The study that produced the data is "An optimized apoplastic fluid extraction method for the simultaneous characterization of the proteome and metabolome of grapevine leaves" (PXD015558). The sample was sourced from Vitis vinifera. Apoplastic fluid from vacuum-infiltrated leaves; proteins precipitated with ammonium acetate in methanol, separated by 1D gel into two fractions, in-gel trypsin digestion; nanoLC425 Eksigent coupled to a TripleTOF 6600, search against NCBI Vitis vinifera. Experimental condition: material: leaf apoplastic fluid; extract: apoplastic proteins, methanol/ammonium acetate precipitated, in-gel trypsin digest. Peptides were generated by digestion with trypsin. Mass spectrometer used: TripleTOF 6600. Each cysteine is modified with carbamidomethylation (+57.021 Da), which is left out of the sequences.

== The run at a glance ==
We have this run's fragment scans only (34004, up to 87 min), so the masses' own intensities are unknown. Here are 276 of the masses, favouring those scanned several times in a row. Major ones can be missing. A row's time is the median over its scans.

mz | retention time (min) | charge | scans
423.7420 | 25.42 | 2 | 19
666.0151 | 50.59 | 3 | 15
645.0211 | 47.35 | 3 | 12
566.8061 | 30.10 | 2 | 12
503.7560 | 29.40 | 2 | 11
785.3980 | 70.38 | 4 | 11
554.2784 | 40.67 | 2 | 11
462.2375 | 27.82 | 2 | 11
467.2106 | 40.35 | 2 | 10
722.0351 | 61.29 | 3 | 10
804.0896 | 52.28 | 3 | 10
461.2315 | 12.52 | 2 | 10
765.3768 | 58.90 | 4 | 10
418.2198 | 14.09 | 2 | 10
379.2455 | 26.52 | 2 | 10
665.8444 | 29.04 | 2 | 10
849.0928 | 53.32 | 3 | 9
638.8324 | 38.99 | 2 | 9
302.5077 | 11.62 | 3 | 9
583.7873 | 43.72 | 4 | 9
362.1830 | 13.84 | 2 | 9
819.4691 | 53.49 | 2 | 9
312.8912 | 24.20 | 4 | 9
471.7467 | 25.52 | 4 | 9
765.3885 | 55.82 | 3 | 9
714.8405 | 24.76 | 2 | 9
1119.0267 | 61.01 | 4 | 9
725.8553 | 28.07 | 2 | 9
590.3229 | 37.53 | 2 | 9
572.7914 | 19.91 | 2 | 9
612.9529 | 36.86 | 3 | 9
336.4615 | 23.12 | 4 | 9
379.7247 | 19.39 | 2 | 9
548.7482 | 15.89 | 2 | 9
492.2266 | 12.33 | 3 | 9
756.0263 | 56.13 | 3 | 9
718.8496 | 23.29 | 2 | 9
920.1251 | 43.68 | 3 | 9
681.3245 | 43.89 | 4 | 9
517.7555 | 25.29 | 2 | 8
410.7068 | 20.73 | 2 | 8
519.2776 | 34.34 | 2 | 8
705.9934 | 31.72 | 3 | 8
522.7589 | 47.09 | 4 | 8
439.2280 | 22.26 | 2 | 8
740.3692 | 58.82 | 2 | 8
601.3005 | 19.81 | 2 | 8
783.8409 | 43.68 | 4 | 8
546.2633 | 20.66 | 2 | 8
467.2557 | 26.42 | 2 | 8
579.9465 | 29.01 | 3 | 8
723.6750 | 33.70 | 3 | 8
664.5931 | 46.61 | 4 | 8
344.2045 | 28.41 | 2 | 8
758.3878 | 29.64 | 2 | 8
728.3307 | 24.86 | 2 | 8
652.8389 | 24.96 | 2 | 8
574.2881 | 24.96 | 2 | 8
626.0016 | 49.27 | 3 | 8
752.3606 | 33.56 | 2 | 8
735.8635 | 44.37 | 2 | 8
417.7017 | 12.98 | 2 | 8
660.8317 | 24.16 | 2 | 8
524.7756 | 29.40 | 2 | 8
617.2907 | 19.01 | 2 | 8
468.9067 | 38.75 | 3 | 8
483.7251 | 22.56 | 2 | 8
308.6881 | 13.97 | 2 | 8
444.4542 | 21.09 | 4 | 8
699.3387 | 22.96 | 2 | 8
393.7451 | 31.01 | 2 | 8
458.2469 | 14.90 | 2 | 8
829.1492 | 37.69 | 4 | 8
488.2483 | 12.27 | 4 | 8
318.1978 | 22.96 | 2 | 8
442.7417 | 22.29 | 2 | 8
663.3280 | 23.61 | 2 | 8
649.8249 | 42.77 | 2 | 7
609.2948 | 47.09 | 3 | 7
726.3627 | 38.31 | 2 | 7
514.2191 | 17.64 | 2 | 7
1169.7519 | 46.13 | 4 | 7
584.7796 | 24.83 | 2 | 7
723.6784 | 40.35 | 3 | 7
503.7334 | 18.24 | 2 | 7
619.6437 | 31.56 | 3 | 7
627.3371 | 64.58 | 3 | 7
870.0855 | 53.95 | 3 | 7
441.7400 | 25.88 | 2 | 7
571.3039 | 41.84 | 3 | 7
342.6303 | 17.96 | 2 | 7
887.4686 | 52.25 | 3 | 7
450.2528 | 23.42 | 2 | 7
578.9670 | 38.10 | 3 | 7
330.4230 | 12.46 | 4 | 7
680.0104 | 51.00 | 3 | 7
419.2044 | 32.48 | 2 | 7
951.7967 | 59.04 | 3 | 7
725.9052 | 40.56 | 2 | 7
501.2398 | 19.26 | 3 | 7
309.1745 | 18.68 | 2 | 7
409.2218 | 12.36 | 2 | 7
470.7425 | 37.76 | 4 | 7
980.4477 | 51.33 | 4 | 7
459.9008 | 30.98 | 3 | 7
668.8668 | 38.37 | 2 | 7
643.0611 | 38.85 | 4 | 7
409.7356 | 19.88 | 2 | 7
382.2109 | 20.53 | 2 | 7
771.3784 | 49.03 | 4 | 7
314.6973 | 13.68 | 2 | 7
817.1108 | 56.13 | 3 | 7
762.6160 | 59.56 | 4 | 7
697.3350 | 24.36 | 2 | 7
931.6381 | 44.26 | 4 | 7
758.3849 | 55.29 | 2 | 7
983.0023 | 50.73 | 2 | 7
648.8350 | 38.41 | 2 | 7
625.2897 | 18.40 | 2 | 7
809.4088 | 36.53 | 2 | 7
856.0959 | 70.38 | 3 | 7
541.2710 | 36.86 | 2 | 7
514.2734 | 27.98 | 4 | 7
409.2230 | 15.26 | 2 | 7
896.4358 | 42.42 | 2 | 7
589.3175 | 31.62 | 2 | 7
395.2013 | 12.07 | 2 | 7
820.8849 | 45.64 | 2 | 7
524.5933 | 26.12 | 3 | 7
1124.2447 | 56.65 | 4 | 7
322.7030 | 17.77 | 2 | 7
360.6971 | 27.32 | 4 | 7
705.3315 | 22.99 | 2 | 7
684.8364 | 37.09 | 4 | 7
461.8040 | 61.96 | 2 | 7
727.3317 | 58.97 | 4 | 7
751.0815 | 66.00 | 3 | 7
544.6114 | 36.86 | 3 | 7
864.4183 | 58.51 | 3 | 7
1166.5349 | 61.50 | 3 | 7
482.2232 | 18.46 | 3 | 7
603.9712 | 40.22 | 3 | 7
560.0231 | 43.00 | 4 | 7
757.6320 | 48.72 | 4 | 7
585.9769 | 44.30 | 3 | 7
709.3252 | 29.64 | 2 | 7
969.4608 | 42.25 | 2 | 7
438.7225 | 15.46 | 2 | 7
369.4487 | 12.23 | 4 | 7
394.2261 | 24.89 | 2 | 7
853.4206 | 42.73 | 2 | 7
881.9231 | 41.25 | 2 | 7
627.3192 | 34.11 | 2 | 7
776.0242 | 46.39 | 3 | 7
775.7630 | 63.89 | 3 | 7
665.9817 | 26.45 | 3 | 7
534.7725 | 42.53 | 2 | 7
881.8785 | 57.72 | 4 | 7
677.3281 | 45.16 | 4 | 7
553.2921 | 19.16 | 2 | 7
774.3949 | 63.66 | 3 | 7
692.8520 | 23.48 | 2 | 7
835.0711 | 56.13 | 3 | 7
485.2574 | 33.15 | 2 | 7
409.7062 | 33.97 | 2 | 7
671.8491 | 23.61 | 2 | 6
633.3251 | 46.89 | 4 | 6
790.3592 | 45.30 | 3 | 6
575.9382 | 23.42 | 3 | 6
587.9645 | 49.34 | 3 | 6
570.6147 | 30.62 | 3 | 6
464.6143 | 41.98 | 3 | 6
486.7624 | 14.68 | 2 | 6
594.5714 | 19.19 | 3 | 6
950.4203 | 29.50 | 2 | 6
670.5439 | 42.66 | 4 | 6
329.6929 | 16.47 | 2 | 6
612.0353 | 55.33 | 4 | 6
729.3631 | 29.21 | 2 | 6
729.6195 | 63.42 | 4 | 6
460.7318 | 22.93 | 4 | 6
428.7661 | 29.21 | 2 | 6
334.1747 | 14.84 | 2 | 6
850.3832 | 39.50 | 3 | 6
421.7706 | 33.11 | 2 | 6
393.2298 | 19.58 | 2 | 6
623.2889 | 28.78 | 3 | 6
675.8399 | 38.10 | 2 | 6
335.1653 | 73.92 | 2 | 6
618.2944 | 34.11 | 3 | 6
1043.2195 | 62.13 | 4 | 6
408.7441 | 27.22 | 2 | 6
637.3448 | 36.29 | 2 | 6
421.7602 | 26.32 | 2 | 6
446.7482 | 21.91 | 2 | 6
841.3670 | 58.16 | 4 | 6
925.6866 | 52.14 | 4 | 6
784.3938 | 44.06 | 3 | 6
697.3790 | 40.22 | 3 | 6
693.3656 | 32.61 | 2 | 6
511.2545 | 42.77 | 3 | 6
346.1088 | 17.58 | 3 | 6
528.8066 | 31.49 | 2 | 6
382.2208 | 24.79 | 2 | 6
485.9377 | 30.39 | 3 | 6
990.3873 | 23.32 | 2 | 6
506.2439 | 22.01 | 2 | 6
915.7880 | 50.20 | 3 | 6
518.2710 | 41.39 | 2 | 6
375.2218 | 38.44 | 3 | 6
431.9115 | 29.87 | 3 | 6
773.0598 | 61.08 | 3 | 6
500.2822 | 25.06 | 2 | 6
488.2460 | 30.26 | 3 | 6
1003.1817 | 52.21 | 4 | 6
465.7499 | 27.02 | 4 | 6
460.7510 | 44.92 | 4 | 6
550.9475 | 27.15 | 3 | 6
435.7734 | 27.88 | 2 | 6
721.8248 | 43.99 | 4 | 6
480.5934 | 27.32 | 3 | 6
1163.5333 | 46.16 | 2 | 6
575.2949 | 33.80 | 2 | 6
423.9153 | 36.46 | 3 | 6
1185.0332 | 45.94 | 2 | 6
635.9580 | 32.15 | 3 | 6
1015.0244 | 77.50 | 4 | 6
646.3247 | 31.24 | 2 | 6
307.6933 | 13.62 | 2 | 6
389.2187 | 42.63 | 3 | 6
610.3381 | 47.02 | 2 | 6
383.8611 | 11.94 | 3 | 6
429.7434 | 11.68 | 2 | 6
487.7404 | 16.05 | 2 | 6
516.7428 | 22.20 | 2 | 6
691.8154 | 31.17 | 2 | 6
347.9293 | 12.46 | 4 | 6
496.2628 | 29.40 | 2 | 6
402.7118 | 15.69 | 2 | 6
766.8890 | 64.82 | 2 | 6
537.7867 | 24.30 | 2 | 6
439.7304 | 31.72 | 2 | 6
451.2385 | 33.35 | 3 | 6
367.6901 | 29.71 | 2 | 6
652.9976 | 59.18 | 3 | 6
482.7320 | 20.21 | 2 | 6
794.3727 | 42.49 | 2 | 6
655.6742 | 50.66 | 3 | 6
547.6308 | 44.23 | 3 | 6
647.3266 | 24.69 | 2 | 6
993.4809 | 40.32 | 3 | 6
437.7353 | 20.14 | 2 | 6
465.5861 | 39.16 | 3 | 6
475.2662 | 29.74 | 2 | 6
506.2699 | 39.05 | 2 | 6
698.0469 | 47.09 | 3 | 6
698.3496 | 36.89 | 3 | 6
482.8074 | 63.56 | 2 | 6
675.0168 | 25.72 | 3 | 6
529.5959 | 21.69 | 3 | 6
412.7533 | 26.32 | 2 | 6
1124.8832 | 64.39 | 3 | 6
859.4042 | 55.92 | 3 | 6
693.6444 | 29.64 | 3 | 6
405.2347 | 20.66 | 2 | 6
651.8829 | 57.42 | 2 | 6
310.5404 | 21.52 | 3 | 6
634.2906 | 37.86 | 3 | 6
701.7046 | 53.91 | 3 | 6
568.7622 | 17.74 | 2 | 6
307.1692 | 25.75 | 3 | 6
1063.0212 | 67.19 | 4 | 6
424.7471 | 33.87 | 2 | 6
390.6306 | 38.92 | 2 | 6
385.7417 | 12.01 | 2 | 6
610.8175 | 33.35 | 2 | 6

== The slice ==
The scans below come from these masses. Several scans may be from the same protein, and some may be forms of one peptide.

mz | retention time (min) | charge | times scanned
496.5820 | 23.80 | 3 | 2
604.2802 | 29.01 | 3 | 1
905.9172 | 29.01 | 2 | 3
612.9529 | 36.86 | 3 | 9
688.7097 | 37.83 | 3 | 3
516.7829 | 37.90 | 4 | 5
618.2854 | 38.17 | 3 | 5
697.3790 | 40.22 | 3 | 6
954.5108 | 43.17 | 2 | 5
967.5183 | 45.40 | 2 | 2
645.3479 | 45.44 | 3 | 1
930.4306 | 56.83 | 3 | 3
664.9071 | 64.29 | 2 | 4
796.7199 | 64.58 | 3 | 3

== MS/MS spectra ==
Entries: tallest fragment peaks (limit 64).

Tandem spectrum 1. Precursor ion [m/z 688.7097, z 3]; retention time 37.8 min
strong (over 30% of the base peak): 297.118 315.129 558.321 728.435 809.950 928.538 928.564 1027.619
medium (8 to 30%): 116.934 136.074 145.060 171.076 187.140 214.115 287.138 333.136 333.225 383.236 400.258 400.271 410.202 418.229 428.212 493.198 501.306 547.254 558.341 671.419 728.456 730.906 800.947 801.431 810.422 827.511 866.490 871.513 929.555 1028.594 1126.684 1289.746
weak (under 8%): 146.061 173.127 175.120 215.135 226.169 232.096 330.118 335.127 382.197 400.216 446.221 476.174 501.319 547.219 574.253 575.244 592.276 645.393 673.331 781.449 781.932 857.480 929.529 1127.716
Marked peaks:
y1	175.120
y3	400.271
y4	501.319
y5	558.341
y6	671.419
y7	728.435
y8	827.511
y9	928.564
y10	1027.619
y11	1126.684
y12	1289.746
y12^2	645.393
y14^2	730.906
y15^2	781.449
y16^2	809.950
y17^2	866.490
b2	145.060
b3	232.096
b4	333.136
b5	446.221
y3-NH3	383.236
y16-H2O^2	800.947
y16-NH3^2	801.431
y17-H2O^2	857.480
b4-H2O	315.129
b5-H2O	428.212
a5	418.229
int TI-CO	187.140
int TI	215.135
imm Y	136.074
y9+i	929.555
Possible identities: {"SGSTIGTGNYVVTVGLGTPKR": "very strong"}
Source protein: Aspartyl protease family protein (VvCHDp000181_0, A0A438KEB6)

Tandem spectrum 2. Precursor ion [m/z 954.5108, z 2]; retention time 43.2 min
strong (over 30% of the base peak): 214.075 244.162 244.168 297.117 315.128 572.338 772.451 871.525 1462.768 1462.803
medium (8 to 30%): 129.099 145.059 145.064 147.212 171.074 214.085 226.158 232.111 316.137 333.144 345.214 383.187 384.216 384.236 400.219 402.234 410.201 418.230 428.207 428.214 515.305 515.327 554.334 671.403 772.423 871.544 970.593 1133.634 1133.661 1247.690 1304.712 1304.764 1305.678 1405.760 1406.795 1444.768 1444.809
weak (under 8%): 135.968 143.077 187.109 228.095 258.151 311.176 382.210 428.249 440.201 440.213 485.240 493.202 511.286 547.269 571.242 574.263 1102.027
Against scan 1, the neutral mass is about 156.10 Da lighter. Shared peaks include that scan's b2 and b4. Shifted by that mass: scan 1's y3 to 244.168 (y2 here), y4 to 345.214 (y3 here), y5 to 402.234 (y4 here), y6 to 515.327 (y5 here), y7 to 572.338 (y6 here).
Marked peaks:
y2	244.168
y3	345.214
y4	402.234
y5	515.327
y6	572.338
y7	671.403
y8	772.451
y9	871.525
y10	970.593
y11	1133.661
y12	1247.690
y13	1304.712
y14	1405.760
y15	1462.803
b2	145.059
b4	333.144
y1-H2O	129.099
y2-H2O	226.158
y4-H2O	384.216
y6-H2O	554.334
y15-H2O	1444.768
b3-H2O	214.085
b4-H2O	315.128
b5-H2O	428.214
b6-H2O	485.240
b4-H2O+i	316.137
Possible identities: {"SGSTIGTGNYVVTVGLGTPK": "very strong"}
Source protein: Aspartyl protease family protein (VvCHDp000181_0, A0A438KEB6)

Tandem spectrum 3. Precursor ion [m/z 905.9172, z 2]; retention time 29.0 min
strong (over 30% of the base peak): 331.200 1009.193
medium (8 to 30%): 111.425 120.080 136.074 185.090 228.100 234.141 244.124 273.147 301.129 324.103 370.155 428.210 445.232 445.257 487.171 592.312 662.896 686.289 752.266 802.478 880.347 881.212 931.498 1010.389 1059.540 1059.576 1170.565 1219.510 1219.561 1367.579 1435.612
Marked peaks:
y2	234.141
y3	331.200
y4	445.232
y5	592.312
y8	931.498
y9	1059.540
b2	324.103
b3	487.171
b5	752.266
b6	880.347
b9	1219.510
y4-NH3	428.210
y10-NH3	1170.565
int PS	185.090
int YH	301.129
imm F	120.080
imm Y	136.074
Possible identities: {"YCYHQQEPIFNPSK": "very strong"}
Source protein: Aspartyl protease family protein (VvCHDp000181_0, A0A438KEB6)

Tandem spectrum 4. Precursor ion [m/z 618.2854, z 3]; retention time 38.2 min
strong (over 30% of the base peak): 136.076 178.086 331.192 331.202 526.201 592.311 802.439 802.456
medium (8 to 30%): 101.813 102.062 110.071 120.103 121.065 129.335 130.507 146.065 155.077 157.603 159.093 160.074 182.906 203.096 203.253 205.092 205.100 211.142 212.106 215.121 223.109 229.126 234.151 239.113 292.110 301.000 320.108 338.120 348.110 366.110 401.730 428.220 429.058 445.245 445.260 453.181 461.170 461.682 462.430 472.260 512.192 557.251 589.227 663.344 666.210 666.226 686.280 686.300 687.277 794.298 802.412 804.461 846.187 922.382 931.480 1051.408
Relative to scan 3, this peptide measures about 42.01 Da heavier. The peaks in common include that scan's y3, y5 and y8. Shifted by that mass: scan 3's b2 to 366.110, b5 to 794.298, b6 to 922.382.
Marked peaks:
y2	234.151
y3	331.202
y4	445.245
y5	592.311
y7	802.439
y7^2	401.730
y8	931.480
b2	366.110
b4	666.226
b5	794.298
b6	922.382
b6^2	461.682
b7	1051.408
b7^2	526.201
y4-NH3	428.220
b2-H2O	348.110
b6-NH3^2	453.181
a1	178.086
a2	338.120
int PI	211.142
int NP	212.106
int CYH	461.170
int PIFN	472.260
int YHQQ	557.251
int CYHQ	589.227
imm H	110.071
imm Y	136.076
Possible identities: {"(ac)-YCYHQQEPIFNPSK": "strong"}
Source protein: Aspartyl protease family protein (VvCHDp000181_0, A0A438KEB6)

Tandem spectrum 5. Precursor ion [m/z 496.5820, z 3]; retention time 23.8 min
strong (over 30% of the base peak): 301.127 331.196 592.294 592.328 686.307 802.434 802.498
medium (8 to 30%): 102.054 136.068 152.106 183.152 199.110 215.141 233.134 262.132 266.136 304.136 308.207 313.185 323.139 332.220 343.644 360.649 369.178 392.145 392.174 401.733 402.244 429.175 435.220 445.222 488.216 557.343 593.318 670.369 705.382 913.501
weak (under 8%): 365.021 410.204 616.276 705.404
Against scan 3, the neutral mass is about 323.10 Da lighter. Recurring here: scan 3's y3 and y4. Moved by the same mass: that scan's b5 to 429.175 (b3 here).
Marked peaks:
y3	331.196
y4	445.222
y5	592.294
y6	705.382
y7	802.434
y7^2	401.733
b2	301.127
b3	429.175
b5	686.307
b5^2	343.644
b6^2	392.174
y3-H2O	313.185
y8-H2O	913.501
imm E	102.054
Possible identities: {"YHQQEPIFNPSK": "very strong"}
Source protein: Aspartyl protease family protein (VvCHDp000181_0, A0A438KEB6)

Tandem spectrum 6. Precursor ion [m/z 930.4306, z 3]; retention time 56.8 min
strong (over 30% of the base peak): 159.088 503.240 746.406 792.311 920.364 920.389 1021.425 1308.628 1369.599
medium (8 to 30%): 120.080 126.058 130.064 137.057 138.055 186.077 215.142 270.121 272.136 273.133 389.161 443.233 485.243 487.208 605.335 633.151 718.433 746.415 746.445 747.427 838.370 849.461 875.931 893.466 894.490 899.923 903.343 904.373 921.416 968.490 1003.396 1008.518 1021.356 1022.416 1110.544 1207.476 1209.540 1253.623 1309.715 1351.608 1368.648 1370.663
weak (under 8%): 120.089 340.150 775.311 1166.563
Marked peaks:
y4	503.240
y6	792.311
y7	920.364
y8	1021.425
y9	1207.476
y17^2	1022.416
b2	272.136
b6	746.415
b7	893.466
b8	1008.518
b10	1166.563
b11	1253.623
b12	1368.648
y3-NH3	389.161
y6-NH3	775.311
y7-NH3	903.343
y8-H2O	1003.396
b12-NH3	1351.608
b15-H2O^2	875.931
a6	718.433
int LT	215.142
imm F	120.080
Possible identities: {"RDLTFIFDTGSDLTWTQCEPCAR": "very strong"}
Source protein: Aspartyl protease family protein (VvCHDp000181_0, A0A438KEB6)

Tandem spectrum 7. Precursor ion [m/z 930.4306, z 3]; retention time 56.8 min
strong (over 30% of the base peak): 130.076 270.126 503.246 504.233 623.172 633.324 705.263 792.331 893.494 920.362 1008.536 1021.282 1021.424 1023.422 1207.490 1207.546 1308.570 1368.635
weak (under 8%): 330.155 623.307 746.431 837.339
Same precursor as scan 6 and at about the same time. The peaks in common include that scan's b6, b8, b12, y4, y7, y8 and y9.
Marked peaks:
y4	503.246
y6	792.331
y7	920.362
y8	1021.424
y9	1207.490
y10	1308.570
b5	633.324
b6	746.431
b7	893.494
b8	1008.536
b12	1368.635
Possible identities: {"RDLTFIFDTGSDLTWTQCEPCAR": "very strong"}
Source protein: Aspartyl protease family protein (VvCHDp000181_0, A0A438KEB6)

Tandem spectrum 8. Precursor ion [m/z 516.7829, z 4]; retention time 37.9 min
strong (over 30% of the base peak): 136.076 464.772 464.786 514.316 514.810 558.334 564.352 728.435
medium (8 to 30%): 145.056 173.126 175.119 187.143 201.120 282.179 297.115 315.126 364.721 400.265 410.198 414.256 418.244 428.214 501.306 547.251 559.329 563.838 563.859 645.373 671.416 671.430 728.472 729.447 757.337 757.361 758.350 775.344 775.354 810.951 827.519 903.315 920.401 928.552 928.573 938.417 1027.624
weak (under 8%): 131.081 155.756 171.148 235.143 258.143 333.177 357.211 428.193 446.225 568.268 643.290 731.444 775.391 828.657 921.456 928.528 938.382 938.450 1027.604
The same neutral mass as scan 1, at another charge and at about the same time. The peaks in common include that scan's y3, y4, y5, y6, y7, y8, y9 and y10.
Marked peaks:
y1	175.119
y3	400.265
y4	501.306
y5	558.334
y6	671.416
y7	728.435
y7^2	364.721
y8	827.519
y8^2	414.256
y9	928.552
y9^2	464.786
y10	1027.624
y10^2	514.316
y11^2	563.859
y12^2	645.373
b2	145.056
b5	446.225
b9	775.354
b10	938.417
b4-H2O	315.126
b5-H2O	428.214
b8-H2O	643.290
b9-H2O	757.337
b10-H2O	920.401
int VT-CO	173.126
int VT	201.120
int TVG	258.143
int VTVG	357.211
imm Y	136.076
y10^2+i	514.810
y5+i	559.329
y7+i	729.447
Possible identities: {"SGSTIGTGNYVVTVGLGTPKR": "very strong"}
Source protein: Aspartyl protease family protein (VvCHDp000181_0, A0A438KEB6)

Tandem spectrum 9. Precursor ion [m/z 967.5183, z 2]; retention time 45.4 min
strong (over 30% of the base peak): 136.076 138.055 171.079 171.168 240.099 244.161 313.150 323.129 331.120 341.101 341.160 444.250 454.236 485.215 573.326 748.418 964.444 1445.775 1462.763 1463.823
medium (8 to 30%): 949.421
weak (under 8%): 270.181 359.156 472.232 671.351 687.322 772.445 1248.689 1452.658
Marked peaks:
y2	244.161
y8	772.445
y15	1462.763
b2	171.079
b4	359.156
b5	472.232
b8	687.322
b10	964.444
y15-NH3	1445.775
b3-H2O	240.099
b5-H2O	454.236
int VGL	270.181
imm Y	136.076
Possible identities: {"(+26)-SGSTIGTGNYVVTVGLGTPK": "very weak"}
Source protein: Aspartyl protease family protein (VvCHDp000181_0, A0A438KEB6), if the peptide is right

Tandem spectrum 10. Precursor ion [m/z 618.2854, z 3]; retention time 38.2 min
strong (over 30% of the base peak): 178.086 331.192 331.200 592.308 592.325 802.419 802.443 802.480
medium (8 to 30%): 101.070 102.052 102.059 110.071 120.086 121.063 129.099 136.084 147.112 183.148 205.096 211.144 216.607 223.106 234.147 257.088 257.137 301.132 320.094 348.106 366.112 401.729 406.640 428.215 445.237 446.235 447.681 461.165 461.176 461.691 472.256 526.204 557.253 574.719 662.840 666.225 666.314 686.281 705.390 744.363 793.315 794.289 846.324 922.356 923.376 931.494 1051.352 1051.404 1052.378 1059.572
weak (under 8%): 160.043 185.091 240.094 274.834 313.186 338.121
Same precursor as scan 4 and at about the same time. The peaks in common include that scan's b7^2, y2, y3, y4, y5, y7, y7^2 and y8.
Marked peaks:
y1	147.112
y2	234.147
y3	331.200
y4	445.237
y5	592.308
y6	705.390
y7	802.443
y7^2	401.729
y8	931.494
y9	1059.572
y11^2	662.840
y12^2	744.363
b2	366.112
b4	666.225
b5	794.289
b6	922.356
b6^2	461.691
b7	1051.404
b7^2	526.204
b8^2	574.719
y1-H2O	129.099
y3-H2O	313.186
y4-NH3	428.215
b2-H2O	348.106
a1	178.086
a2	338.121
int PI-CO	183.148
int PS	185.091
int PI	211.144
int YH	301.132
int CYH	461.165
int PIFN	472.256
int YHQQ	557.253
imm Q	101.070
imm H	110.071
y4+i	446.235
Possible identities: {"(ac)-YCYHQQEPIFNPSK": "strong"}
Source protein: Aspartyl protease family protein (VvCHDp000181_0, A0A438KEB6)

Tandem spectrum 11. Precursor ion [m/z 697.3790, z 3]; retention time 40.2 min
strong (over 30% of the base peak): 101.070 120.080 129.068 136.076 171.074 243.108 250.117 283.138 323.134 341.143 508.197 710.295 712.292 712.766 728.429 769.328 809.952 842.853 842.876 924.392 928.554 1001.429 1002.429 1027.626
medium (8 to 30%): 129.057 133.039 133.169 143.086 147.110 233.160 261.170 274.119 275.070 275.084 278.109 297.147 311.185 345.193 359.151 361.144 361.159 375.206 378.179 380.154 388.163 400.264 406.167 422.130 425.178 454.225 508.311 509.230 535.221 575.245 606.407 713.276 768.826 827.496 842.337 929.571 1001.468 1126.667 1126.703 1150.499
Marked peaks:
y3	400.264
y7	728.429
y8	827.496
y9	928.554
y10	1027.626
y11	1126.703
y16^2	809.952
b2	171.074
b4	359.151
b4-H2O	341.143
b5-H2O	454.225
a2	143.086
imm Y	136.076
y9+i	929.571
Possible identities: {"(+26)-SGSTIGTGNYVVTVGLGTPKR": "very weak"}
Source protein: Aspartyl protease family protein (VvCHDp000181_0, A0A438KEB6), if the peptide is right

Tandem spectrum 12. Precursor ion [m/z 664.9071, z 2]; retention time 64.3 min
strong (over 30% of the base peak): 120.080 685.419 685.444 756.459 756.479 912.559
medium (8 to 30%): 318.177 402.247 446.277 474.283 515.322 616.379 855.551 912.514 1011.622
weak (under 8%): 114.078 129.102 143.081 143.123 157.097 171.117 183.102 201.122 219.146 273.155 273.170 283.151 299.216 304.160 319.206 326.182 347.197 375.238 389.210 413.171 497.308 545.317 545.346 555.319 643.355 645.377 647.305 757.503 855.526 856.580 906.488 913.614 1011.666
Marked peaks:
y4	402.247
y5	515.322
y7	685.444
y8	756.479
y9	855.551
y10	912.559
y11	1011.622
b2	171.117
b3	318.177
b5	474.283
b6-H2O	555.319
a2	143.123
a5	446.277
int VG-CO	129.102
int VG	157.097
imm F	120.080
Possible identities: {"GLFVGVAGLIGLGR": "very strong"}
Source protein: a variant or close relative of Aspartyl protease family protein (VvCHDp000181_0, A0A438KEB6)

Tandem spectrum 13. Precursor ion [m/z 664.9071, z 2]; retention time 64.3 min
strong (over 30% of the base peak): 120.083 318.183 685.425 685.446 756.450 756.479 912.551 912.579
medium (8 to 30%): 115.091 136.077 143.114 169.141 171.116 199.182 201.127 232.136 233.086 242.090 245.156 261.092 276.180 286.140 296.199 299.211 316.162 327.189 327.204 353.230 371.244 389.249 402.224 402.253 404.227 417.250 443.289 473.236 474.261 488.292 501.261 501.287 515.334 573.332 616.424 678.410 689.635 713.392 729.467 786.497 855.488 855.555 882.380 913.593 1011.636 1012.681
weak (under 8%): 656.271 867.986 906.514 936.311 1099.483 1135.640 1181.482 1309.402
Same precursor as scan 12 and at about the same time. Shared peaks include that scan's b3, y4, y5, y7, y8, y9, y10 and y11.
Marked peaks:
y2	232.136
y4	402.253
y5	515.334
y7	685.446
y8	756.479
y9	855.555
y10	912.551
y11	1011.636
b2	171.116
b3	318.183
b4	417.250
b5	474.261
b6	573.332
a2	143.114
int VGVA	327.204
imm F	120.083
Possible identities: {"GLFVGVAGLIGLGR": "very strong"}
Source protein: a variant or close relative of Aspartyl protease family protein (VvCHDp000181_0, A0A438KEB6)

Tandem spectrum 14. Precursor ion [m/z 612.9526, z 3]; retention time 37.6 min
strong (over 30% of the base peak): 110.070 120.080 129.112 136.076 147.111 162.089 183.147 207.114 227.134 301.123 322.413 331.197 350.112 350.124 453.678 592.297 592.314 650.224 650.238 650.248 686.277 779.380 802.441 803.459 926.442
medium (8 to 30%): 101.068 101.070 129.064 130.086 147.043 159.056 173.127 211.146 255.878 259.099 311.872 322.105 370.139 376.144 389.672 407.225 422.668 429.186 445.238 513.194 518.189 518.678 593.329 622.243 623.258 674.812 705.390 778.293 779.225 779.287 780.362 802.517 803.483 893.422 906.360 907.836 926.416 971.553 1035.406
Against scan 3, the neutral mass is about 26.02 Da heavier. The peaks in common include scan 3's y3, y4 and y5. Moved by the same mass: scan 3's b2 to 350.112, b3 to 513.194, b5 to 778.293, b6 to 906.360.
Marked peaks:
y1	147.111
y3	331.197
y4	445.238
y5	592.314
y6	705.390
y7	802.441
b2	350.112
b3	513.194
b4	650.238
b5	778.293
b6	906.360
b6^2	453.678
b7	1035.406
b7^2	518.189
b9^2	623.258
y1-NH3	130.086
a1	162.089
a4	622.243
int YHQ	429.186
imm Q	101.070
imm H	110.070
imm F	120.080
imm Y	136.076
b5+i	779.287
y7+i	803.459
Possible identities: {"(+26)-YCYHQQEPIFNPSK": "strong"}
Source protein: Aspartyl protease family protein (VvCHDp000181_0, A0A438KEB6)

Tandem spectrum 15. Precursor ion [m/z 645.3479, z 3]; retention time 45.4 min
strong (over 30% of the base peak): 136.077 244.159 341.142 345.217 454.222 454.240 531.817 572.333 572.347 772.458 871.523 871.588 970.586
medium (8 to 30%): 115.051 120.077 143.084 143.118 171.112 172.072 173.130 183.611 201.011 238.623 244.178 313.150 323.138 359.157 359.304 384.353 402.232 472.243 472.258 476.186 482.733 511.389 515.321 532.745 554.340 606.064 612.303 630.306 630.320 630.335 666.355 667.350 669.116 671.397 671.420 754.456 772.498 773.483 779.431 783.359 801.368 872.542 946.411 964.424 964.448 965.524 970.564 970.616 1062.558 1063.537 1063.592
Against scan 2, the neutral mass is about 26.01 Da heavier. Shared peaks include scan 2's y3, y4, y5, y6, y7, y8, y9 and y10. Moved by the same mass: scan 2's b4 to 359.157.
Marked peaks:
y2	244.159
y3	345.217
y4	402.232
y5	515.321
y6	572.347
y7	671.397
y8	772.458
y9	871.523
y10	970.586
b4	359.157
b5	472.243
b7	630.306
b9	801.368
b10	964.448
b11	1063.537
y6-H2O	554.340
y8-H2O	754.456
y16-H2O^2	779.431
b4-H2O	341.142
b5-H2O	454.222
b7-H2O	612.303
b9-H2O	783.359
b10-H2O	946.411
a2	143.084
int IG-CO	143.118
int IG	171.112
int GN	172.072
imm Y	136.077
Possible identities: {"(+26)-SGSTIGTGNYVVTVGLGTPK": "moderate"}
Source protein: Aspartyl protease family protein (VvCHDp000181_0, A0A438KEB6), if the peptide is right

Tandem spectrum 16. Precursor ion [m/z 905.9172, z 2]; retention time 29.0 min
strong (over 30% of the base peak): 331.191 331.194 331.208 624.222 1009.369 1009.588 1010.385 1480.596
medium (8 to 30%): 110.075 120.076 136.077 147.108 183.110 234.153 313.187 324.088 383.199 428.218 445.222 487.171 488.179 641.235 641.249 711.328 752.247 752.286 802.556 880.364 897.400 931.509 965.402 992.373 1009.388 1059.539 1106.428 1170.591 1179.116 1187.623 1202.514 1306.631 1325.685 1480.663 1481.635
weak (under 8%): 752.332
The same precursor as scan 3 and at about the same time. Shared peaks include that scan's b3, b6, y3, y8 and y9.
Marked peaks:
y1	147.108
y2	234.153
y3	331.194
y8	931.509
y9	1059.539
y10	1187.623
b3	487.171
b4	624.222
b5	752.286
b6	880.364
b7	1009.388
b8	1106.428
b11	1480.663
y3-H2O	313.187
y4-NH3	428.218
y10-NH3	1170.591
y11-H2O	1306.631
b7-NH3	992.373
b9-NH3	1202.514
prec-NH3^2	897.400
imm Y	136.077
Possible identities: {"YCYHQQEPIFNPSK": "very strong"}
Source protein: Aspartyl protease family protein (VvCHDp000181_0, A0A438KEB6)

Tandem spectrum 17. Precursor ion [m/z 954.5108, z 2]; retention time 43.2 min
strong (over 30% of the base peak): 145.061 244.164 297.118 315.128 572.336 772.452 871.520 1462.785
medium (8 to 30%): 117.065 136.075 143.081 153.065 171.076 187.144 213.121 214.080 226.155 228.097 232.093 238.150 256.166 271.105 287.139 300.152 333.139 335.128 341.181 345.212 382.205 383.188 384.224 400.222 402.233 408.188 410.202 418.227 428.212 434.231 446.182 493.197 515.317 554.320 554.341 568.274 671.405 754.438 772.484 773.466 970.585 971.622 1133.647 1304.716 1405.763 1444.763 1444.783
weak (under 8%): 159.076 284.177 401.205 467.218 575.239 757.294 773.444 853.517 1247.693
Same precursor as scan 2 and at about the same time. Recurring here: scan 2's y8, y9, y10, y11, y12, y13, y14 and y15.
Marked peaks:
y2	244.164
y3	345.212
y4	402.233
y5	515.317
y6	572.336
y7	671.405
y8	772.452
y9	871.520
y10	970.585
y11	1133.647
y12	1247.693
y13	1304.716
y14	1405.763
y15	1462.785
b2	145.061
b3	232.093
b4	333.139
y2-H2O	226.155
y4-H2O	384.224
y8-H2O	754.438
y9-H2O	853.517
y15-H2O	1444.783
b3-H2O	214.080
b4-H2O	315.128
b5-H2O	428.212
a2	117.065
int GT	159.076
int GNY	335.128
imm Y	136.075
y8+i	773.444
y8+i	773.466
Possible identities: {"SGSTIGTGNYVVTVGLGTPK": "very strong"}
Source protein: Aspartyl protease family protein (VvCHDp000181_0, A0A438KEB6)

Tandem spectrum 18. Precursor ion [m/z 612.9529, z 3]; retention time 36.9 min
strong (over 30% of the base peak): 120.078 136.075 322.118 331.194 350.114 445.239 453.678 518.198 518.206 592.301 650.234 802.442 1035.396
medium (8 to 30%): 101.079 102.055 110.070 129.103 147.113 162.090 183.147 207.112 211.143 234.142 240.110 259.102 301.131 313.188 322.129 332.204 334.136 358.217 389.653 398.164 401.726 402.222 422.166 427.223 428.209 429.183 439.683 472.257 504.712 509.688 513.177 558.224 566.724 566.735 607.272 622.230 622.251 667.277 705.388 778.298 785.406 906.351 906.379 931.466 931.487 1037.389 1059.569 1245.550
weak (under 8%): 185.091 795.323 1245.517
Same precursor as scan 14. Shared peaks include scan 14's b6^2, b7, y1, y3, y4, y5, y6 and y7.
Marked peaks:
y1	147.113
y2	234.142
y3	331.194
y4	445.239
y5	592.301
y6	705.388
y7	802.442
y7^2	401.726
y8	931.487
y9	1059.569
b2	350.114
b3	513.177
b4	650.234
b5	778.298
b5^2	389.653
b6	906.351
b6^2	453.678
b7	1035.396
b7^2	518.206
b8^2	566.735
b9	1245.550
y1-H2O	129.103
y3-H2O	313.188
y4-H2O	427.223
y4-NH3	428.209
y7-NH3	785.406
b7-NH3^2	509.688
b8-NH3^2	558.224
a1	162.090
a2	322.118
a4	622.251
prec-NH3^3	607.272
int PI-CO	183.147
int PS	185.091
int PI	211.143
int YH	301.131
int PIF	358.217
int YHQ	429.183
int PIFN	472.257
imm E	102.055
imm H	110.070
imm F	120.078
imm Y	136.075
y3+i	332.204
y7^2+i	402.222
Possible identities: {"(+26)-YCYHQQEPIFNPSK": "strong"}
Source protein: Aspartyl protease family protein (VvCHDp000181_0, A0A438KEB6)

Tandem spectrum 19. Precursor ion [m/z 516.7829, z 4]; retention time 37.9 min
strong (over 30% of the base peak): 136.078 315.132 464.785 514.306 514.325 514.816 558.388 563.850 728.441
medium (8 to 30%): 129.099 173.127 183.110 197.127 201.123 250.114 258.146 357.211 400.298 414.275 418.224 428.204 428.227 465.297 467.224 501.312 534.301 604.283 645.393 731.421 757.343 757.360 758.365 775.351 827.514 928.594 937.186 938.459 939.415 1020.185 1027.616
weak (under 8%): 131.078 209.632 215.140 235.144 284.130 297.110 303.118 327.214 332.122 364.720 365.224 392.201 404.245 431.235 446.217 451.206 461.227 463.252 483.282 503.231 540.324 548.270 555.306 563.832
The same precursor as scan 8 and at about the same time. Recurring here: scan 8's y4, y7, y7^2, y8, y9^2, y10, y10^2 and y11^2.
Marked peaks:
y4	501.312
y7	728.441
y7^2	364.720
y8	827.514
y8^2	414.275
y9	928.594
y9^2	464.785
y10	1027.616
y10^2	514.325
y11^2	563.850
y12^2	645.393
b5	446.217
b6	503.231
b7	604.283
b9	775.351
b10	938.459
y5-H2O	540.324
y6-H2O^2	327.214
b4-H2O	315.132
b5-H2O	428.204
b9-H2O	757.343
a5	418.224
int VT-CO	173.127
int VT-H2O	183.110
int TI-H2O	197.127
int VT	201.123
int TI	215.140
int TVG	258.146
int VTVG	357.211
int YVVT	463.252
imm Y	136.078
Possible identities: {"SGSTIGTGNYVVTVGLGTPKR": "very strong"}
Source protein: Aspartyl protease family protein (VvCHDp000181_0, A0A438KEB6)

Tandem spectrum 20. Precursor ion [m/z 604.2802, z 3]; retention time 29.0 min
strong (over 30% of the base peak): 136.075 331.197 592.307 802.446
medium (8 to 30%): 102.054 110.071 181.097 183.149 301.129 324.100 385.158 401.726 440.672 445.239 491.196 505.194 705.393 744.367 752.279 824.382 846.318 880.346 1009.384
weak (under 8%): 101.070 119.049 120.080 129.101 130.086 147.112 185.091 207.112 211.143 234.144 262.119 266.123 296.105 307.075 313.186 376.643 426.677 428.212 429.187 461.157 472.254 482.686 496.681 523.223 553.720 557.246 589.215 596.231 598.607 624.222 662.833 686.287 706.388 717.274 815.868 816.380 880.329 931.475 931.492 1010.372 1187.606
The same neutral mass as scan 3, at another charge and at about the same time. The peaks in common include scan 3's b2, b5, b6, y2, y3, y4, y5 and y8.
Marked peaks:
y1	147.112
y2	234.144
y3	331.197
y4	445.239
y5	592.307
y6	705.393
y7	802.446
y7^2	401.726
y8	931.492
y10	1187.606
y11^2	662.833
y12^2	744.367
y13^2	824.382
b2	324.100
b4	624.222
b5	752.279
b5^2	376.643
b6	880.346
b6^2	440.672
b7	1009.384
b7^2	505.194
b8^2	553.720
y1-H2O	129.101
y1-NH3	130.086
y3-H2O	313.186
y4-NH3	428.212
y13-NH3^2	815.868
b7-NH3^2	496.681
a2	296.105
a4	596.231
prec-NH3^3	598.607
int PI-CO	183.149
int PS	185.091
int PI	211.143
int FN	262.119
int HQ	266.123
int YH	301.129
int YHQ	429.187
int CYH	461.157
int PIFN	472.254
int HQQE	523.223
int YHQQ	557.246
int CYHQ	589.215
imm Q	101.070
imm E	102.054
imm H	110.071
imm F	120.080
imm Y	136.075
y6+i	706.388
y13-NH3^2+i	816.380
b7+i	1010.372
Possible identities: {"YCYHQQEPIFNPSK": "very strong"}
Source protein: Aspartyl protease family protein (VvCHDp000181_0, A0A438KEB6)

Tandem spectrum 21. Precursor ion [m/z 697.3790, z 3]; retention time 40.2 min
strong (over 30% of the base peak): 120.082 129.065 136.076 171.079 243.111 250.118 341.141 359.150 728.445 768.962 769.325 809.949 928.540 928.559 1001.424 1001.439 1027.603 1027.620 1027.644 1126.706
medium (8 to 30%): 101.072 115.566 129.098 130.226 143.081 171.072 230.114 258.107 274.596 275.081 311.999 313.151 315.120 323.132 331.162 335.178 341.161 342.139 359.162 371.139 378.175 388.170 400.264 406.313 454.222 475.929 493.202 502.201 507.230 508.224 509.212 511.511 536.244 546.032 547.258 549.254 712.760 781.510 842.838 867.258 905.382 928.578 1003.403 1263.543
Marked peaks:
y3	400.264
y7	728.445
y9	928.559
y10	1027.620
y11	1126.706
y16^2	809.949
b2	171.079
b3	258.107
b4	359.150
b4-H2O	341.141
b5-H2O	454.222
a2	143.081
a3	230.114
a4	331.162
imm Y	136.076
b4-H2O+i	342.139
Possible identities: {"(+26)-SGSTIGTGNYVVTVGLGTPKR": "very weak"}
Source protein: Aspartyl protease family protein (VvCHDp000181_0, A0A438KEB6), if the peptide is right

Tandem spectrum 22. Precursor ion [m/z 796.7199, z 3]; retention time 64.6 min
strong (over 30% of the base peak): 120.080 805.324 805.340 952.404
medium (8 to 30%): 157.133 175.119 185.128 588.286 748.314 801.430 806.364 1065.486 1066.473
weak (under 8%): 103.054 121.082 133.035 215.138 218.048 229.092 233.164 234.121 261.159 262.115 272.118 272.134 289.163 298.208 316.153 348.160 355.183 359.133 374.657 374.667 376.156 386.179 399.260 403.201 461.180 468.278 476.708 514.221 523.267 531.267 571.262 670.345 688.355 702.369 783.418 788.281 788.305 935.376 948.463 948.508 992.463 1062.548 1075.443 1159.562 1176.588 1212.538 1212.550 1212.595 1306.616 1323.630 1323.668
Marked peaks:
y1	175.119
y2	289.163
y3	403.201
y4	531.267
y5	588.286
y6	748.314
y6^2	374.657
y7	805.340
y8	952.404
y8^2	476.708
y9	1065.486
y10	1212.550
b2	185.128
b3	298.208
b4	399.260
b7	702.369
b8	801.430
b9	948.508
b10	1062.548
b11	1176.588
b12	1323.668
y2-NH3	272.134
y3-NH3	386.179
y5-NH3	571.262
y7-NH3	788.305
y8-NH3	935.376
b5-H2O	468.278
b8-H2O	783.418
b11-NH3	1159.562
b12-NH3	1306.616
a2	157.133
int LT	215.138
int NN	229.092
int FL-CO	233.164
int FN-CO	234.121
int FL	261.159
int FN	262.115
int TDV	316.153
int FNN	376.156
imm F	120.080
imm F+i	121.082
y9+i	1066.473
Possible identities: {"LALTSTDVFNNFLFGCGQNNR": "very strong"}
Source protein: Aspartyl protease family protein (VvCHDp000181_0, A0A438KEB6)

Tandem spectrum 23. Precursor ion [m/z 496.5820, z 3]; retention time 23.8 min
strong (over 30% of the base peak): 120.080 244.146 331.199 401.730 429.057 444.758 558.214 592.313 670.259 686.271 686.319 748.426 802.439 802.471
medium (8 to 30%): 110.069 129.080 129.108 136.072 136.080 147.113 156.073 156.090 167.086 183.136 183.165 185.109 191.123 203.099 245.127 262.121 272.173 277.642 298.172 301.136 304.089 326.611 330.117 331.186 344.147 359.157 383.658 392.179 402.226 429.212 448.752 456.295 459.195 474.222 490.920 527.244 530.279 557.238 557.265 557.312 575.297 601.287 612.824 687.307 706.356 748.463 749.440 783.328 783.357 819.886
Same precursor as scan 5 and at about the same time. Recurring here: that scan's b2, b6^2, y3, y7 and y7^2.
Marked peaks:
y1	147.113
y3	331.199
y5	592.313
y7	802.439
y7^2	401.730
y9^2	530.279
b2	301.136
b4	557.238
b5	686.271
b6	783.328
b6^2	392.179
y5-NH3	575.297
b6-NH3^2	383.658
a1	136.072
prec-NH3^3	490.920
imm H	110.069
imm F	120.080
y7^2+i	402.226
Possible identities: {"YHQQEPIFNPSK": "very strong"}
Source protein: Aspartyl protease family protein (VvCHDp000181_0, A0A438KEB6)

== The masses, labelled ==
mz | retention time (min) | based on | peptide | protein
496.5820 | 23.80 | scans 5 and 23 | YHQQEPIFNPSK | Aspartyl protease family protein (A0A438KEB6)
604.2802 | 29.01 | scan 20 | YCYHQQEPIFNPSK | Aspartyl protease family protein (A0A438KEB6)
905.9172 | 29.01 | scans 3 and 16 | YCYHQQEPIFNPSK | Aspartyl protease family protein (A0A438KEB6)
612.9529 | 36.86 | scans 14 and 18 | (+26)-YCYHQQEPIFNPSK | Aspartyl protease family protein (A0A438KEB6)
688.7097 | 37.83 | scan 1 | SGSTIGTGNYVVTVGLGTPKR | Aspartyl protease family protein (A0A438KEB6)
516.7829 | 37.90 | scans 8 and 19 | SGSTIGTGNYVVTVGLGTPKR | Aspartyl protease family protein (A0A438KEB6)
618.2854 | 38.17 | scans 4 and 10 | (ac)-YCYHQQEPIFNPSK | Aspartyl protease family protein (A0A438KEB6)
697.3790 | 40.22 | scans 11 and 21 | (+26)-SGSTIGTGNYVVTVGLGTPKR (only a guess) | Aspartyl protease family protein (A0A438KEB6), if the peptide is right
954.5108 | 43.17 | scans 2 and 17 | SGSTIGTGNYVVTVGLGTPK | Aspartyl protease family protein (A0A438KEB6)
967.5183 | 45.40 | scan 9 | (+26)-SGSTIGTGNYVVTVGLGTPK (only a guess) | Aspartyl protease family protein (A0A438KEB6), if the peptide is right
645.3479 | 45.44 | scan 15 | (+26)-SGSTIGTGNYVVTVGLGTPK (uncertain) | Aspartyl protease family protein (A0A438KEB6), if the peptide is right
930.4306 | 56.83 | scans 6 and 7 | RDLTFIFDTGSDLTWTQCEPCAR | Aspartyl protease family protein (A0A438KEB6)
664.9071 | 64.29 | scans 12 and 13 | GLFVGVAGLIGLGR | a variant or close relative of Aspartyl protease family protein (A0A438KEB6)
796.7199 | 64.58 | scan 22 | LALTSTDVFNNFLFGCGQNNR | Aspartyl protease family protein (A0A438KEB6)

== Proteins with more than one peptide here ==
- Scans 1, 2, 3, 4, 5, 6, 7, 8, 10, 12, 13, 14, 16, 17, 18, 19, 20, 22 and 23: 7 peptides of Aspartyl protease family protein (VvCHDp000181_0, A0A438KEB6) or of its close relatives. Scans 9, 11, 15 and 21 may belong here too.